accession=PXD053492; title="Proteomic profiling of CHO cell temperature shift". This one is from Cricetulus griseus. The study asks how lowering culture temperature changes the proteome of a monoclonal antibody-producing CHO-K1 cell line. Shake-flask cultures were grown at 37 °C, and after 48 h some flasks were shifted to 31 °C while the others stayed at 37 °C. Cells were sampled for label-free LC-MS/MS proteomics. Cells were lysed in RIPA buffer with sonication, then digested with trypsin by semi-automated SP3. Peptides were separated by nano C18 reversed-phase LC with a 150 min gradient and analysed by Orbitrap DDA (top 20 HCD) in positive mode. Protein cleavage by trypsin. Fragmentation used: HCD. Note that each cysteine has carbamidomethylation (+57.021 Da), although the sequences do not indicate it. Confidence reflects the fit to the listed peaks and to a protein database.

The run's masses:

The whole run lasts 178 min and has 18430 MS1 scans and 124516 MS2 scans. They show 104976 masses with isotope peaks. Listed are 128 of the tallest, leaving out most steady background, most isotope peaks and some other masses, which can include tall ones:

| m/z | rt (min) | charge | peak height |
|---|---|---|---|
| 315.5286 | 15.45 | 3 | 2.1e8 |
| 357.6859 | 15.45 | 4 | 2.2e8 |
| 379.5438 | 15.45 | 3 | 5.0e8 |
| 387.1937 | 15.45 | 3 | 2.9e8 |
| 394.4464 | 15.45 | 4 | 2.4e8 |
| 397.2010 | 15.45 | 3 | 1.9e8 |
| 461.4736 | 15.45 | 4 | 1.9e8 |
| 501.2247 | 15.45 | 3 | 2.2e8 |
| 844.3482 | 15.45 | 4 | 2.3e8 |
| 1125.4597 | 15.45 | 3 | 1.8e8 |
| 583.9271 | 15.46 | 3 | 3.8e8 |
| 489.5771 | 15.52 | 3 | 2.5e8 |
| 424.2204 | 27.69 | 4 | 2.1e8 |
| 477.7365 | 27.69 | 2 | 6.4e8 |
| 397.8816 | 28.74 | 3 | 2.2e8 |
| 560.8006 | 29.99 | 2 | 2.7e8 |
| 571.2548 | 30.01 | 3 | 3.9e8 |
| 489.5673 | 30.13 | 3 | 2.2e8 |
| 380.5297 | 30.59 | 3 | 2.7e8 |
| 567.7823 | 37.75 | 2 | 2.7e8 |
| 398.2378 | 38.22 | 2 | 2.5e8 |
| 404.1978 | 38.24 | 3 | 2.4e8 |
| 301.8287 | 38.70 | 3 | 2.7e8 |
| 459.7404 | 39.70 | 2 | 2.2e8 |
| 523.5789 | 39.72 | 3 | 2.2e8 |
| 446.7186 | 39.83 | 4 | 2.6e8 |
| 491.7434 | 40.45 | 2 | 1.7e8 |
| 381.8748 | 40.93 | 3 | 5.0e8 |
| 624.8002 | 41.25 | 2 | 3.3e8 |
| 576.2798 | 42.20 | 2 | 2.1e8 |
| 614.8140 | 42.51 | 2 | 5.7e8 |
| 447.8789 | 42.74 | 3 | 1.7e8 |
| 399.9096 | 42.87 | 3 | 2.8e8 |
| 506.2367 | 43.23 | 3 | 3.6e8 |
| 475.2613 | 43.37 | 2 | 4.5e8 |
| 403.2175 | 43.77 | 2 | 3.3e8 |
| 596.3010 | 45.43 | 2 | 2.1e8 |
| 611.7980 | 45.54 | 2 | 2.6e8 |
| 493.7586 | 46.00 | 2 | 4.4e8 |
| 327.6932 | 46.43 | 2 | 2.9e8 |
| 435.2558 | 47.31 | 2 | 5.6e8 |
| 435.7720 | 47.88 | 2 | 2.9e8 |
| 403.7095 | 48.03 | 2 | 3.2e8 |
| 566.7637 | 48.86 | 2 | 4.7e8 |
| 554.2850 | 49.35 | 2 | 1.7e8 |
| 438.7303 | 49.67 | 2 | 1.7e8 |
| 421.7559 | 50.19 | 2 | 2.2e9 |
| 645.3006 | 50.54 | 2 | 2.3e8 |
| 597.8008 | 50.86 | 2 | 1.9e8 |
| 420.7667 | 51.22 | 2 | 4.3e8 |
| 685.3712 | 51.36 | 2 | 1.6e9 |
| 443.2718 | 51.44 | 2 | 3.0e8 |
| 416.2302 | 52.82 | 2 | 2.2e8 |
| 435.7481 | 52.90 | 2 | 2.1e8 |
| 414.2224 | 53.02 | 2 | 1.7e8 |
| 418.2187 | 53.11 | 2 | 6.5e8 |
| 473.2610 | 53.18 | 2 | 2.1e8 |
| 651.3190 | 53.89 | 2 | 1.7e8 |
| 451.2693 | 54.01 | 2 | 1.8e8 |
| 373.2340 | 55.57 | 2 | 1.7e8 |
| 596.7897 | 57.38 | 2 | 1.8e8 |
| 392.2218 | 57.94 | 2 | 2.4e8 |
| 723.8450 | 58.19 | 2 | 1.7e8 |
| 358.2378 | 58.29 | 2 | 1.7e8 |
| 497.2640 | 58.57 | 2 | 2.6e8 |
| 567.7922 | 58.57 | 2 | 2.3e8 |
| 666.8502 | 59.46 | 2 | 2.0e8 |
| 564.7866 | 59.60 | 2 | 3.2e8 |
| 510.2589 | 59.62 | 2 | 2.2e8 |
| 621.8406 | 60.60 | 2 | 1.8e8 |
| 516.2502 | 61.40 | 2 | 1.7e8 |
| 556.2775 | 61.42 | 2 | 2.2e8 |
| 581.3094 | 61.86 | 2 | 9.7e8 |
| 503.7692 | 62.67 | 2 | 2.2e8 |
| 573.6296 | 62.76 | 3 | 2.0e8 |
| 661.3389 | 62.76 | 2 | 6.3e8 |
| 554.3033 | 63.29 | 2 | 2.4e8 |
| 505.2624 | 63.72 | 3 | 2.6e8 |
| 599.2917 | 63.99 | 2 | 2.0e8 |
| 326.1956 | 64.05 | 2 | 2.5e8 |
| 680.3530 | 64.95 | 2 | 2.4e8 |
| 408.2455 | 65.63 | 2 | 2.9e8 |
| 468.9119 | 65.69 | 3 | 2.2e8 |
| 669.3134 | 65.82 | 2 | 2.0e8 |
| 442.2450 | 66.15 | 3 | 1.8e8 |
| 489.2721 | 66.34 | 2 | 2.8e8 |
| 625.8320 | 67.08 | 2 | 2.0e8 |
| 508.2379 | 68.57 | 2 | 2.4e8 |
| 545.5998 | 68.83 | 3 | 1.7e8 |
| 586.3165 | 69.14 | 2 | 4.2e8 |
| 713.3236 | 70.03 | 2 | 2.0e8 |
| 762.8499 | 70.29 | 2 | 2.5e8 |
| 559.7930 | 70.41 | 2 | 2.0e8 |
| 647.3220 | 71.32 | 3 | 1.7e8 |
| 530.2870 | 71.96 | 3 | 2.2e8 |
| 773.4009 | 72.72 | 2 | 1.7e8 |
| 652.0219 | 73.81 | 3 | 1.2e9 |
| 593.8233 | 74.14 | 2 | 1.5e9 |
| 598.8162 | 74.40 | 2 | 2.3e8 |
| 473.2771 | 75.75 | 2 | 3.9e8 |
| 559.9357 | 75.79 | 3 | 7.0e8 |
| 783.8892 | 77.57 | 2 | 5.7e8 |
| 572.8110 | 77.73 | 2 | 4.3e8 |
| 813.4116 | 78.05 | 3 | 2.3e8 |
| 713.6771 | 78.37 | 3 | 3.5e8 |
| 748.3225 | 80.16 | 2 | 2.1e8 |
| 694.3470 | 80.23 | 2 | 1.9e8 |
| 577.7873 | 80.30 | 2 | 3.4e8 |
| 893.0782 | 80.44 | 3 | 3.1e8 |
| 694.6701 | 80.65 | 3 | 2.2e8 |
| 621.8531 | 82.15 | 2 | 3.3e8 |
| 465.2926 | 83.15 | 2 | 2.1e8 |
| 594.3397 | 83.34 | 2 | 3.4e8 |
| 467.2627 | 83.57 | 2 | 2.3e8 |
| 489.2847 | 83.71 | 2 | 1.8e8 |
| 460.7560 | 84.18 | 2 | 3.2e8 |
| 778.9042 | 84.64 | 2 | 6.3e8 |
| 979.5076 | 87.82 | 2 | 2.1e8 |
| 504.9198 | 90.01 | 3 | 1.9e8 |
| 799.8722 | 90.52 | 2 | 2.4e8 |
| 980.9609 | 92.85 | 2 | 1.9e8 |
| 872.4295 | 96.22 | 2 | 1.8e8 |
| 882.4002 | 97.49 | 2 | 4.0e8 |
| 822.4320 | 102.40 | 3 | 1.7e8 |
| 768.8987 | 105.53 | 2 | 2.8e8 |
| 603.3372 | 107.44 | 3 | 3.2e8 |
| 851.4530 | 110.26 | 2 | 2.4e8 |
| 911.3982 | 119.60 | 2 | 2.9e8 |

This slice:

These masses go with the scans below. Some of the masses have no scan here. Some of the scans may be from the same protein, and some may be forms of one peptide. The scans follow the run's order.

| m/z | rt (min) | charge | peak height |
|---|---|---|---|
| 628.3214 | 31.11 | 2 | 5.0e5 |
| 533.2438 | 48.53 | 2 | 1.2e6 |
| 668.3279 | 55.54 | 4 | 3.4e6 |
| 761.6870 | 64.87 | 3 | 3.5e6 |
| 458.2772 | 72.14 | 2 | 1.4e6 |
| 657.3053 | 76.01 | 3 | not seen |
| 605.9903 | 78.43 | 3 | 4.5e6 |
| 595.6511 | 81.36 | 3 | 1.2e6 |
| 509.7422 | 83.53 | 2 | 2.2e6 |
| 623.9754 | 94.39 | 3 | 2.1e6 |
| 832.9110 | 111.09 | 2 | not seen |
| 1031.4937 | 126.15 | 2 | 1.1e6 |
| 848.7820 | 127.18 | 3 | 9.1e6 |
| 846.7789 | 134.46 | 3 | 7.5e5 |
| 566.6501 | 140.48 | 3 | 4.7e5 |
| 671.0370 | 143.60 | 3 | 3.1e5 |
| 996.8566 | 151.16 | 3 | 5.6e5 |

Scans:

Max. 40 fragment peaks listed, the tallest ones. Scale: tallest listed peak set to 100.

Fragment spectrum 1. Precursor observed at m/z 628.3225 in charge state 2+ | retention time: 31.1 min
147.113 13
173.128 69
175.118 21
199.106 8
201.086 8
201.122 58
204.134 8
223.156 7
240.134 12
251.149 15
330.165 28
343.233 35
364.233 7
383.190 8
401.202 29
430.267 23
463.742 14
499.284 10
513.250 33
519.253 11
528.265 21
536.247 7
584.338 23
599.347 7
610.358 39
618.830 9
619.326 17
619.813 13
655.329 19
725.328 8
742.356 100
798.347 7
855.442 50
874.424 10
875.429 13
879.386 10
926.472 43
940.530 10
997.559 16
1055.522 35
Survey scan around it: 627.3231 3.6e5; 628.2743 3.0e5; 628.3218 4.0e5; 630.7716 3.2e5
What it could be:
  SLEALSSQQHR - 0.99
From: Vesicle transport protein USE1 (H671_1g1656, A0A061IMH7)
Peak labels: y6 (742.356); a2 (173.128); b2 (201.122); y7 (855.442); y8 (926.472); y9 (1055.522); b4 (401.202); b3 (330.165); y1 (175.118); y9²⁺ (528.265); y5 (655.329); y8²⁺ (463.742); precursor-NH3²⁺ (619.813); y9-H2O²⁺ (519.253); int EA (201.086); b4-H2O (383.190); y6-NH3 (725.328)

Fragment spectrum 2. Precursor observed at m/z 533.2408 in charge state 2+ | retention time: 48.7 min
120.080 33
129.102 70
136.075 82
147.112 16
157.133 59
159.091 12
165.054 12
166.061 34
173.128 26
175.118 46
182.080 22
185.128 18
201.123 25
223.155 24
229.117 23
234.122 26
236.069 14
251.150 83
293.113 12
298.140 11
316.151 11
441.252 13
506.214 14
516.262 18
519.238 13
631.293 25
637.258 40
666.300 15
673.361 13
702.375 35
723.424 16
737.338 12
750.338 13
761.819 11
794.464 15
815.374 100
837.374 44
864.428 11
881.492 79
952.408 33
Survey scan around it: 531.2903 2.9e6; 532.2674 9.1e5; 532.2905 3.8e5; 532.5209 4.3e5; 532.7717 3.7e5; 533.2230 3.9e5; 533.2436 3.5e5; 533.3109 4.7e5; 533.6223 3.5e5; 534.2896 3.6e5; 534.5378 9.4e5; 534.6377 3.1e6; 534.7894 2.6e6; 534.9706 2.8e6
What it could be:
  IDSLMESDR - 0.90
From: Clusterin (Clu, G3HNJ3)
Peak labels: y1 (175.118); y7 (837.374); y5 (637.258); y8 (952.408); a2 (201.123); b2 (229.117); y4 (506.214); y6 (750.338); b3 (316.151); b3-H2O (298.140)

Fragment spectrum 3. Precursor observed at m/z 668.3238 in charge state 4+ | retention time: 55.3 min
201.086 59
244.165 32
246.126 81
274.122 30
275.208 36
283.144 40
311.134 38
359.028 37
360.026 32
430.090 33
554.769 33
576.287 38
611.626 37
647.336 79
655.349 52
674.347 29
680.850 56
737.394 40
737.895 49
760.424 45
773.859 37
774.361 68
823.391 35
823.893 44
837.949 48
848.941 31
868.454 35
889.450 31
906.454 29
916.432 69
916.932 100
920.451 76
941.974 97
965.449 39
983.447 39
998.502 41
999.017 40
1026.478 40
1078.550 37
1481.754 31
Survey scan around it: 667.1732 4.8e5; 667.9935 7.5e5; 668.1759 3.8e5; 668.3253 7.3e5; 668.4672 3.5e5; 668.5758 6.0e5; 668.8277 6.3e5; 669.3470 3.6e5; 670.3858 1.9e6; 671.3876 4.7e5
What it could be:
  AENSICIADSKPQPYQNVTNHVGK - 0.90
From: Wings apart-like protein homolog (Wapl, A0A8C2QMA5)
Peak labels: y17²⁺ (941.974); b2 (201.086); y6 (655.349); y18²⁺ (998.502); y7-NH3 (737.394); y19²⁺ (1078.550); y8 (868.454); y15²⁺ (848.941); y13 (1481.754); y16²⁺ (906.454)

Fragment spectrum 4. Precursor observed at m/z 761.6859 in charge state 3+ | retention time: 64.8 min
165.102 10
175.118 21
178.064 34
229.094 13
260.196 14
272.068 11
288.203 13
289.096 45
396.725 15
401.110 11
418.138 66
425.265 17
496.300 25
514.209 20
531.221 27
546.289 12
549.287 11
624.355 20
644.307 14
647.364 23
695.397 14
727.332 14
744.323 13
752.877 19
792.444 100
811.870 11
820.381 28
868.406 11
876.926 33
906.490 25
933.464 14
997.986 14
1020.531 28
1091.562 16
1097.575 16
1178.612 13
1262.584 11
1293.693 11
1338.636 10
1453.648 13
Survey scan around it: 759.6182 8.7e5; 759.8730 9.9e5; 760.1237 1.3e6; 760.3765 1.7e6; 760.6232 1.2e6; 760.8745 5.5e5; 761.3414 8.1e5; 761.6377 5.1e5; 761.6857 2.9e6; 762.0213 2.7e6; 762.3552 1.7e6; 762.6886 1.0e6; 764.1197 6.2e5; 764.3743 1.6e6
What it could be:
  CQEILSVDCSANNPAQAHLR - 0.99
From: Clusterin (Clu, G3HNJ3)
Peak labels: y7 (792.444); b3 (418.138); b2 (289.096); y16²⁺ (876.926); y15²⁺ (820.381); y9 (1020.531); b4 (531.221); y8 (906.490); y4 (496.300); y1 (175.118); y5 (624.355); y3 (425.265); y10 (1091.562); y7²⁺ (396.725); y17²⁺ (933.464); y6 (695.397); y13²⁺ (727.332); y18²⁺ (997.986); b5 (644.307); y11 (1178.612); y13 (1453.648); y2 (288.203); int NN (229.094); y10²⁺ (546.289); y15-NH3²⁺ (811.870); b3-NH3 (401.110); y16-NH3²⁺ (868.406); b2-NH3 (272.068); y12 (1338.636)

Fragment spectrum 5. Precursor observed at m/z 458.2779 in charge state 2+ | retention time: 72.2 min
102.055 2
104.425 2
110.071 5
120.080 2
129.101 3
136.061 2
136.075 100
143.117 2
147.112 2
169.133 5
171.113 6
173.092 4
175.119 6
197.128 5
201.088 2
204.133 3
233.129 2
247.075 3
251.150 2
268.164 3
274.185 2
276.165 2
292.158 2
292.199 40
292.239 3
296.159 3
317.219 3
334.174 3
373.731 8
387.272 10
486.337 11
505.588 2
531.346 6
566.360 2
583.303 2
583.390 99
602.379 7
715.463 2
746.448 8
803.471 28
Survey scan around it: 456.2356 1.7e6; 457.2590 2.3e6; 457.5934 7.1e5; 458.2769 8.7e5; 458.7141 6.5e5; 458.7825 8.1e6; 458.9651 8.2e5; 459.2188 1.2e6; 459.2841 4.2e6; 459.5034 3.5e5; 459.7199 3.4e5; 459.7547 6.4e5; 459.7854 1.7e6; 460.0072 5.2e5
What it could be:
  EAIATLLGK - 0.90
From: Vesicle transport protein USE1 (H671_1g1656, A0A061IMH7)
Peak labels: y6 (602.379); y5 (531.346); a2 (173.092); y1-H2O (129.101); b3-H2O (296.159); y3 (317.219); y2 (204.133); b2 (201.088); a1 (102.055); y7 (715.463); y1 (147.112)

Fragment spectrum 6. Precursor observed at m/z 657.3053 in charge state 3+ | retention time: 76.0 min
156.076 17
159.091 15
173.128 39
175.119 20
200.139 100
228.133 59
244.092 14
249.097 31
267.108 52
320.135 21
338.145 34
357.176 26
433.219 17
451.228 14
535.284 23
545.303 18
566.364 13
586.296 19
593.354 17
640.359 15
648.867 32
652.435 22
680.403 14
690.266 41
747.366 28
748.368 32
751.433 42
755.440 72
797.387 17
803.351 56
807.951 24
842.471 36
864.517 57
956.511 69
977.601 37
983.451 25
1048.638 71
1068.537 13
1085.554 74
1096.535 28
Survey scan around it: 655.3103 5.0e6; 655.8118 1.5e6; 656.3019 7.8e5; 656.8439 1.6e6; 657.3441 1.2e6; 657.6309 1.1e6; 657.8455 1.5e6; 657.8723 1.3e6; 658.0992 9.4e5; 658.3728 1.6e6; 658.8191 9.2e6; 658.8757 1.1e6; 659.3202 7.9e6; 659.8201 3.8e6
What it could be:
  ESGGEEWVLDASDSPVHR - 0.60
From: Vesicle transport protein USE1 (H671_1g1656, A0A061IMH7), if the peptide is right
Peak labels: y13-NH3²⁺ (747.366); y10 (1096.535); y9 (983.451); y1 (175.119); y7 (797.387); imm(W) (159.091)
Another precursor seems to contribute: EHALLAYTLGVK (2+), giving b2 (267.108); b3 (338.145); b4 (451.228); y6 (680.403); y7 (751.433); y8 (864.517); y9 (977.601); y10 (1048.638)

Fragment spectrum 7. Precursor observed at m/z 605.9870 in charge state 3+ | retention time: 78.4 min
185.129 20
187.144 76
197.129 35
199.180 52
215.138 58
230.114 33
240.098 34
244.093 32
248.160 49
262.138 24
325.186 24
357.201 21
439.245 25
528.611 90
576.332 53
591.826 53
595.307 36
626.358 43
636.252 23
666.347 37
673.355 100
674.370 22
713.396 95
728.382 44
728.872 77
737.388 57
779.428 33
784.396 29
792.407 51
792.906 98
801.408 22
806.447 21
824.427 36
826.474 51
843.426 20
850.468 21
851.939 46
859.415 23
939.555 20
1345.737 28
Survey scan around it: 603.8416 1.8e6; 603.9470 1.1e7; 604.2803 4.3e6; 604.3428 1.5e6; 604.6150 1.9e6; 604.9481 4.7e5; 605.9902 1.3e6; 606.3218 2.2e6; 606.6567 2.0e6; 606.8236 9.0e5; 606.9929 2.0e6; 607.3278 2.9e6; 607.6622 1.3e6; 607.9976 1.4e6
What it could be:
  LTQQYNELLHSLQTK - 0.99
From: Clusterin (Clu, G3HNJ3)
Peak labels: y11²⁺ (673.355); y13-NH3²⁺ (792.906); y6 (713.396); y12-NH3²⁺ (728.872); a2 (187.144); b2 (215.138); y12²⁺ (737.388); y10²⁺ (591.826); y5 (576.332); y13-H2O²⁺ (792.407); y7 (826.474); y2 (248.160); y14²⁺ (851.939); y12-H2O²⁺ (728.382); b2-H2O (197.129); int TQ (230.114); int NE (244.093); b3-H2O (325.186); y13²⁺ (801.408); y6²⁺ (357.201); y8 (939.555); y14-NH3²⁺ (843.426)

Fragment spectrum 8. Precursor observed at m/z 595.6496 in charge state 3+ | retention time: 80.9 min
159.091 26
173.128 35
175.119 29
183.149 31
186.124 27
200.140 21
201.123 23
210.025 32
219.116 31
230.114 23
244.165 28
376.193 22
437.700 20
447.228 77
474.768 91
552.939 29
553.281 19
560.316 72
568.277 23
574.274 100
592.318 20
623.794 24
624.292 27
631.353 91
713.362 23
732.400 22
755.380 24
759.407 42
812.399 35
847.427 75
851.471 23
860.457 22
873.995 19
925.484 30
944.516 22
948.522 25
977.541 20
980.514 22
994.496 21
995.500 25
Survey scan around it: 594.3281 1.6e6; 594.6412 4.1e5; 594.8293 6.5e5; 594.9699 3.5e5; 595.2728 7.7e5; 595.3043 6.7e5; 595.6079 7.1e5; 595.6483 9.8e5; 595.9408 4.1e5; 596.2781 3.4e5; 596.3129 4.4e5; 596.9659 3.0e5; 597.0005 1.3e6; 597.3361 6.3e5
What it could be:
  NLHNLYGLTQAIASNR - 0.99
From: Lysosomal alpha-glucosidase (A0A8C2QK49)
Peak labels: y6 (631.353); y4 (447.228); y5 (560.316); y7 (759.407); b7 (812.399); b8 (925.484); y1 (175.119); b6 (755.380); y8 (860.457); y3 (376.193); a2 (200.140); b5 (592.318)

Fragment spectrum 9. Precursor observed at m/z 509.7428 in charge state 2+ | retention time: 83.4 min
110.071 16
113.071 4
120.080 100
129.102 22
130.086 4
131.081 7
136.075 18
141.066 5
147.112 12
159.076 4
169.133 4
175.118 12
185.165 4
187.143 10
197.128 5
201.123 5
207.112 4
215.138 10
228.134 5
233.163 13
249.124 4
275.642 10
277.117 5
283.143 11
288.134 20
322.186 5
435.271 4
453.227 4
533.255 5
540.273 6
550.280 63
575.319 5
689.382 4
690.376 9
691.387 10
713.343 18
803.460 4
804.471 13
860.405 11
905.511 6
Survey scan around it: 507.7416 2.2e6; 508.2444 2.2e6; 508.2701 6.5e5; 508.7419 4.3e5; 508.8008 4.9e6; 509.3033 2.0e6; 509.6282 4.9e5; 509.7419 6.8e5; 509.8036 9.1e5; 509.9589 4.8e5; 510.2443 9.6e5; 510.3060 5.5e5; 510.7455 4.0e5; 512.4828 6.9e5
What it could be:
  GTFYPFMR - 0.99
From: Lysosomal alpha-glucosidase (A0A8C2QK49)
Peak labels: imm(F) (120.080); y4 (550.280); b3-H2O (288.134); imm(Y) (136.075); y1 (175.118); y6 (860.405); y4²⁺ (275.642); a2 (131.081); y4-NH3 (533.255); b2-H2O (141.066); y3 (453.227); int TF (249.124); b2 (159.076)

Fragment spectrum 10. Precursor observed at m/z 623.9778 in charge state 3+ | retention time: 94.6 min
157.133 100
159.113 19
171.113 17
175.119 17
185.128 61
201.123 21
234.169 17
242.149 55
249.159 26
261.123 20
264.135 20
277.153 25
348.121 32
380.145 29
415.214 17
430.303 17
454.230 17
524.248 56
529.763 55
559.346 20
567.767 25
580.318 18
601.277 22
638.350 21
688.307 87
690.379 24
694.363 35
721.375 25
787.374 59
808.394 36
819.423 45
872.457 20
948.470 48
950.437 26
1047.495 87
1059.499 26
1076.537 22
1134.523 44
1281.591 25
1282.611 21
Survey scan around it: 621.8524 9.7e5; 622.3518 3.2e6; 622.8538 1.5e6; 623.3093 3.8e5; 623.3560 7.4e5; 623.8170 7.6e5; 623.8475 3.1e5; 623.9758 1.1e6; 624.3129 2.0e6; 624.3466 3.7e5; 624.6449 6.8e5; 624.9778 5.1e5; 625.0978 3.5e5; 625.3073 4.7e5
What it could be:
  ALIQYFSPYVSADMHK - 0.99
From: COP9 signalosome complex subunit 1 (Gps1, A0A9J7JXS8)
Peak labels: a2 (157.133); y6 (688.307); y9 (1047.495); b2 (185.128); y7 (787.374); y9²⁺ (524.248); int IQ (242.149); y10 (1134.523); y8 (950.437); y11 (1281.591); y10²⁺ (567.767); y5 (601.277); int PY (261.123); y3 (415.214)

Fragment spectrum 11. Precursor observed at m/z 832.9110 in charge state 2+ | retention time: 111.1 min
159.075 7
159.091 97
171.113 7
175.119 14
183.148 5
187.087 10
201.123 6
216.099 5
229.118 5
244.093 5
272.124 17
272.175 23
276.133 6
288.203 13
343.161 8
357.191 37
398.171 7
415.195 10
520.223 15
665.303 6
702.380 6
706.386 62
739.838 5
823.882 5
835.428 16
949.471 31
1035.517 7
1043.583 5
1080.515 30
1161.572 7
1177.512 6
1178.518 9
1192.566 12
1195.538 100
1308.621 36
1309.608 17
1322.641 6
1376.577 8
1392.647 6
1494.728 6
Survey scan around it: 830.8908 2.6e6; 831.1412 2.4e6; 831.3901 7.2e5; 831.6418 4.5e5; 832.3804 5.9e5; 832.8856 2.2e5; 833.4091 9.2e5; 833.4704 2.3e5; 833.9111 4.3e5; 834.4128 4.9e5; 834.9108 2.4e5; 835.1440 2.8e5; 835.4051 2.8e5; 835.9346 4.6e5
What it could be:
  GIWIDMNEPSSFIR - 0.99
From: Lysosomal alpha-glucosidase (A0A8C2QK49)
Peak labels: y10 (1195.538); imm(W) (159.091); y6 (706.386); b3 (357.191); y11 (1308.621); y8 (949.471); y9 (1080.515); int PSS (272.124); y7 (835.428); y1 (175.119); y2 (288.203); int WID (415.195); y10-NH3 (1178.518); b2 (171.113); int ID-CO (201.123); int NE-CO (216.099); int ID (229.118); int NE (244.093)

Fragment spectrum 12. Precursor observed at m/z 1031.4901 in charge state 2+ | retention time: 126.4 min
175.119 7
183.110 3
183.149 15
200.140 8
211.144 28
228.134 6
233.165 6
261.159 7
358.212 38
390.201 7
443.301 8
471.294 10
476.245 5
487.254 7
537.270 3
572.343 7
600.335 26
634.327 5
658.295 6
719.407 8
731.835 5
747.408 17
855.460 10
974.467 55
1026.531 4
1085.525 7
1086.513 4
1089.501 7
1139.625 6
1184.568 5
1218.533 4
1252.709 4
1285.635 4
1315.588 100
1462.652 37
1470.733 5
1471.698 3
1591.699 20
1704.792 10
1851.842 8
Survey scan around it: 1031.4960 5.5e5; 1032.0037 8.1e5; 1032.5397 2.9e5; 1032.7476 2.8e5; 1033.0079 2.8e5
What it could be:
  PLFLEFPEDPNTWSVDR - 0.99
From: Lysosomal alpha-glucosidase (A0A8C2QK49)
Peak labels: y11 (1315.588); y8 (974.467); b3 (358.212); y12 (1462.652); b2 (211.144); b5 (600.335); y13 (1591.699); b6 (747.408); a2 (183.149); b4 (471.294); y14 (1704.792); a6 (719.407); a4 (443.301); y15 (1851.842); int LF (261.159); int FLE (390.201); int LEFP (487.254); y9 (1089.501); a5 (572.343); y1 (175.119); int LF-CO (233.165); y11²⁺ (658.295); y12²⁺ (731.835); y4 (476.245); y10 (1218.533); int FLEF (537.270)

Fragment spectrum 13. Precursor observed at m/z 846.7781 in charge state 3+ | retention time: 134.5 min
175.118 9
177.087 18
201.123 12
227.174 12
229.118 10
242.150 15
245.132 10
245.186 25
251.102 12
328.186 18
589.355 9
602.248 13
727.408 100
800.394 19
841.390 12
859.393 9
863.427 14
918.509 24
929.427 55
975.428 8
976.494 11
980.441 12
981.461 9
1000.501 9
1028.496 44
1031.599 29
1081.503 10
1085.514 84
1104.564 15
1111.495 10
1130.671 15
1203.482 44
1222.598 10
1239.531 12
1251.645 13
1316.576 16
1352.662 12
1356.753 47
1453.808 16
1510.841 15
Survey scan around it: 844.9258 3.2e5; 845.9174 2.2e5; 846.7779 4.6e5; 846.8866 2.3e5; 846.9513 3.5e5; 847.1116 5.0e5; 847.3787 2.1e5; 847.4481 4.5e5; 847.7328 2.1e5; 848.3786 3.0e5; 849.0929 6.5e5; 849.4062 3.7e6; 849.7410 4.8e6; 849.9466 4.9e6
What it could be:
  ATGRDEGLEVGPPEVLDTLSELLK - 0.90
From: Vesicle transport protein USE1 (H671_1g1656, A0A061IMH7)
Peak labels: y13²⁺ (727.408); b11 (1085.514); b9 (929.427); y12 (1356.753); b10 (1028.496); y9 (1031.599); y8 (918.509); b8 (800.394); int VLD (328.186); y13 (1453.808); y10 (1130.671); y14 (1510.841); int LS (201.123); int LL (227.174); int EV (229.118); a10 (1000.501); y5 (589.355)

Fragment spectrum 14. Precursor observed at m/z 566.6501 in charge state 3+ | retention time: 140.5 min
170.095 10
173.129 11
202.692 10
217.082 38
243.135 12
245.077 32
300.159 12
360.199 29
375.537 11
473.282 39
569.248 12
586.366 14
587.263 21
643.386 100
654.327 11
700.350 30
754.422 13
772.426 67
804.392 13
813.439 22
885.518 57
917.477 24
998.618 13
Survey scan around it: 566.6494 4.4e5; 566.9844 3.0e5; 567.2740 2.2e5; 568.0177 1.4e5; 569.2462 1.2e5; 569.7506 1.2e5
What it could be:
  DELTQLILEGLINAR - 0.99
From: COP9 signalosome complex subunit 1 (Gps1, A0A9J7JXS8)
Peak labels: y6 (643.386); y7 (772.426); y8 (885.518); y4 (473.282); a2 (217.082); b2 (245.077); b6 (700.350); y3 (360.199); b7 (813.439); b5 (587.263); y5 (586.366); y7-H2O (754.422); y9 (998.618); int EL (243.135); b5-H2O (569.248)

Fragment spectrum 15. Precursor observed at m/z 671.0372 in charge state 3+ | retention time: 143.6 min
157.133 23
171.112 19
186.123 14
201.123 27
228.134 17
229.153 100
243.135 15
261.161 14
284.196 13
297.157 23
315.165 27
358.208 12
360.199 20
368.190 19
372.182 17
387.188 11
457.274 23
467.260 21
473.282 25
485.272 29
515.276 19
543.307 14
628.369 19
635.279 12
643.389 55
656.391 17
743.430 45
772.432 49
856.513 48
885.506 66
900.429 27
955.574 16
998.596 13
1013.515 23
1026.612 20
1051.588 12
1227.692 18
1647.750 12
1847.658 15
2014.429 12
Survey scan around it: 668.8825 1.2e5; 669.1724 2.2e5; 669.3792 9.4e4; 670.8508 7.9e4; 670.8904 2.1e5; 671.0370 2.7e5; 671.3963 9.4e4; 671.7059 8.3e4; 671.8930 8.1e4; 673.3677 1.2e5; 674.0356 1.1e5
Relative to scan 14, this peptide measures about 313.16 Da heavier. The peaks in common include scan 14's y3, y4, y6, y7, y8 and y9. Moved by the same mass: that scan's b5 to 900.429 (b8 here), b6 to 1013.515 (b9 here).
What it could be:
  ALEDELTQLILEGLINAR - 0.90
From: COP9 signalosome complex subunit 1 (Gps1, A0A9J7JXS8)
Peak labels: y8 (885.506); y6 (643.389); y7 (772.432); b8 (900.429); y4 (473.282); b9 (1013.515); a2 (157.133); y3 (360.199); y9 (998.596); int GLI (284.196)

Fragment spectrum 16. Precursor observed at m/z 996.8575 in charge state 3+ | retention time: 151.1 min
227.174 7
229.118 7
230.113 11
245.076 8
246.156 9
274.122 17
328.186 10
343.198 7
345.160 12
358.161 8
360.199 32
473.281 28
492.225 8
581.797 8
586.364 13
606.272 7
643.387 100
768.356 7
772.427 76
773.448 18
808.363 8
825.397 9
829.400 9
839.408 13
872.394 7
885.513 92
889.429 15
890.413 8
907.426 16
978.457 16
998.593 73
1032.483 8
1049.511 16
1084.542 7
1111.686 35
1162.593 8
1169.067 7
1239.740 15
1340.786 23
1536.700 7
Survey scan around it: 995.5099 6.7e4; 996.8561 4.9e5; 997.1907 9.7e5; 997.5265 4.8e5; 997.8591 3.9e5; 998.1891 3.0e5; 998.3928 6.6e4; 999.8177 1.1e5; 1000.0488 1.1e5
Compared with scan 15, the neutral mass is about 977.46 Da heavier. Recurring here: scan 15's y3, y4, y6, y7, y8 and y9.
What it could be:
  MAAAFNTTVAALEDELTQLILEGLINAR - 0.99
From: COP9 signalosome complex subunit 1 (Gps1, A0A9J7JXS8)
Peak labels: y6 (643.387); y8 (885.513); y7 (772.427); y9 (998.593); y10 (1111.686); y3 (360.199); y4 (473.281); y12 (1340.786); b3 (274.122); b10 (978.457); b11 (1049.511); b9 (907.426); y11 (1239.740); b9-H2O (889.429); y5 (586.364); b4 (345.160); int TQ (230.113); y2 (246.156); int ED (245.076); b11-NH3 (1032.483); b9-NH3 (890.413); b8 (808.363); b5 (492.225); int LED (358.161); b12 (1162.593); int LI (227.174); b6 (606.272); int LTQ (343.198)

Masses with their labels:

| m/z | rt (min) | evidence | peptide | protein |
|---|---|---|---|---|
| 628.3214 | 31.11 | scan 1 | SLEALSSQQHR | Vesicle transport protein USE1 (A0A061IMH7) |
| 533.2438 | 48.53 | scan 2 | IDSLMESDR | Clu |
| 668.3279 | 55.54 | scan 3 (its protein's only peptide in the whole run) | AENSICIADSKPQPYQNVTNHVGK | Wapl (rests on one peptide) |
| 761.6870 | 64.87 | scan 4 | CQEILSVDCSANNPAQAHLR | Clu |
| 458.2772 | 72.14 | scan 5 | EAIATLLGK | Vesicle transport protein USE1 (A0A061IMH7) |
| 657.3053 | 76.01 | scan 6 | ESGGEEWVLDASDSPVHR (uncertain) | Vesicle transport protein USE1 (A0A061IMH7), if the peptide is right |
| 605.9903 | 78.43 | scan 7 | LTQQYNELLHSLQTK | Clu |
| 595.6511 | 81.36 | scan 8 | NLHNLYGLTQAIASNR | Lysosomal alpha-glucosidase (A0A8C2QK49) |
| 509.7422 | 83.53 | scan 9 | GTFYPFMR | Lysosomal alpha-glucosidase (A0A8C2QK49) |
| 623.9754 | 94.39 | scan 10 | ALIQYFSPYVSADMHK | Gps1 |
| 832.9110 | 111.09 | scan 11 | GIWIDMNEPSSFIR | Lysosomal alpha-glucosidase (A0A8C2QK49) |
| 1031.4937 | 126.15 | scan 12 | PLFLEFPEDPNTWSVDR | Lysosomal alpha-glucosidase (A0A8C2QK49) |
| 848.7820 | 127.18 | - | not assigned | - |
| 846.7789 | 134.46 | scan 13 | ATGRDEGLEVGPPEVLDTLSELLK | Vesicle transport protein USE1 (A0A061IMH7) |
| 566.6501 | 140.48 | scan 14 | DELTQLILEGLINAR | Gps1 |
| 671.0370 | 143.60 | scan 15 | ALEDELTQLILEGLINAR | Gps1 |
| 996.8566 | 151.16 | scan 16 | MAAAFNTTVAALEDELTQLILEGLINAR | Gps1 |

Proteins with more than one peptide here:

- Scans 1, 5 and 13: 3 peptides of Vesicle transport protein USE1 (H671_1g1656, A0A061IMH7). These scans cover residues 420-443, 946-954 and 1463-1473 of its 2356 residues. Scan 6 may belong here too.
- Scans 2, 4 and 7: 3 peptides of Clusterin (Clu, G3HNJ3). These scans cover residues 158-166, 303-322 and 335-349 of its 447 residues.
- Scans 8, 9, 11 and 12: 4 peptides of Lysosomal alpha-glucosidase (A0A8C2QK49). These scans cover residues 510-523, 566-581, 661-668 and 722-738 of its 951 residues.
- Scans 10, 14, 15 and 16: 4 peptides of COP9 signalosome complex subunit 1 (Gps1, A0A9J7JXS8). These scans cover residues 412-455 of its 530 residues.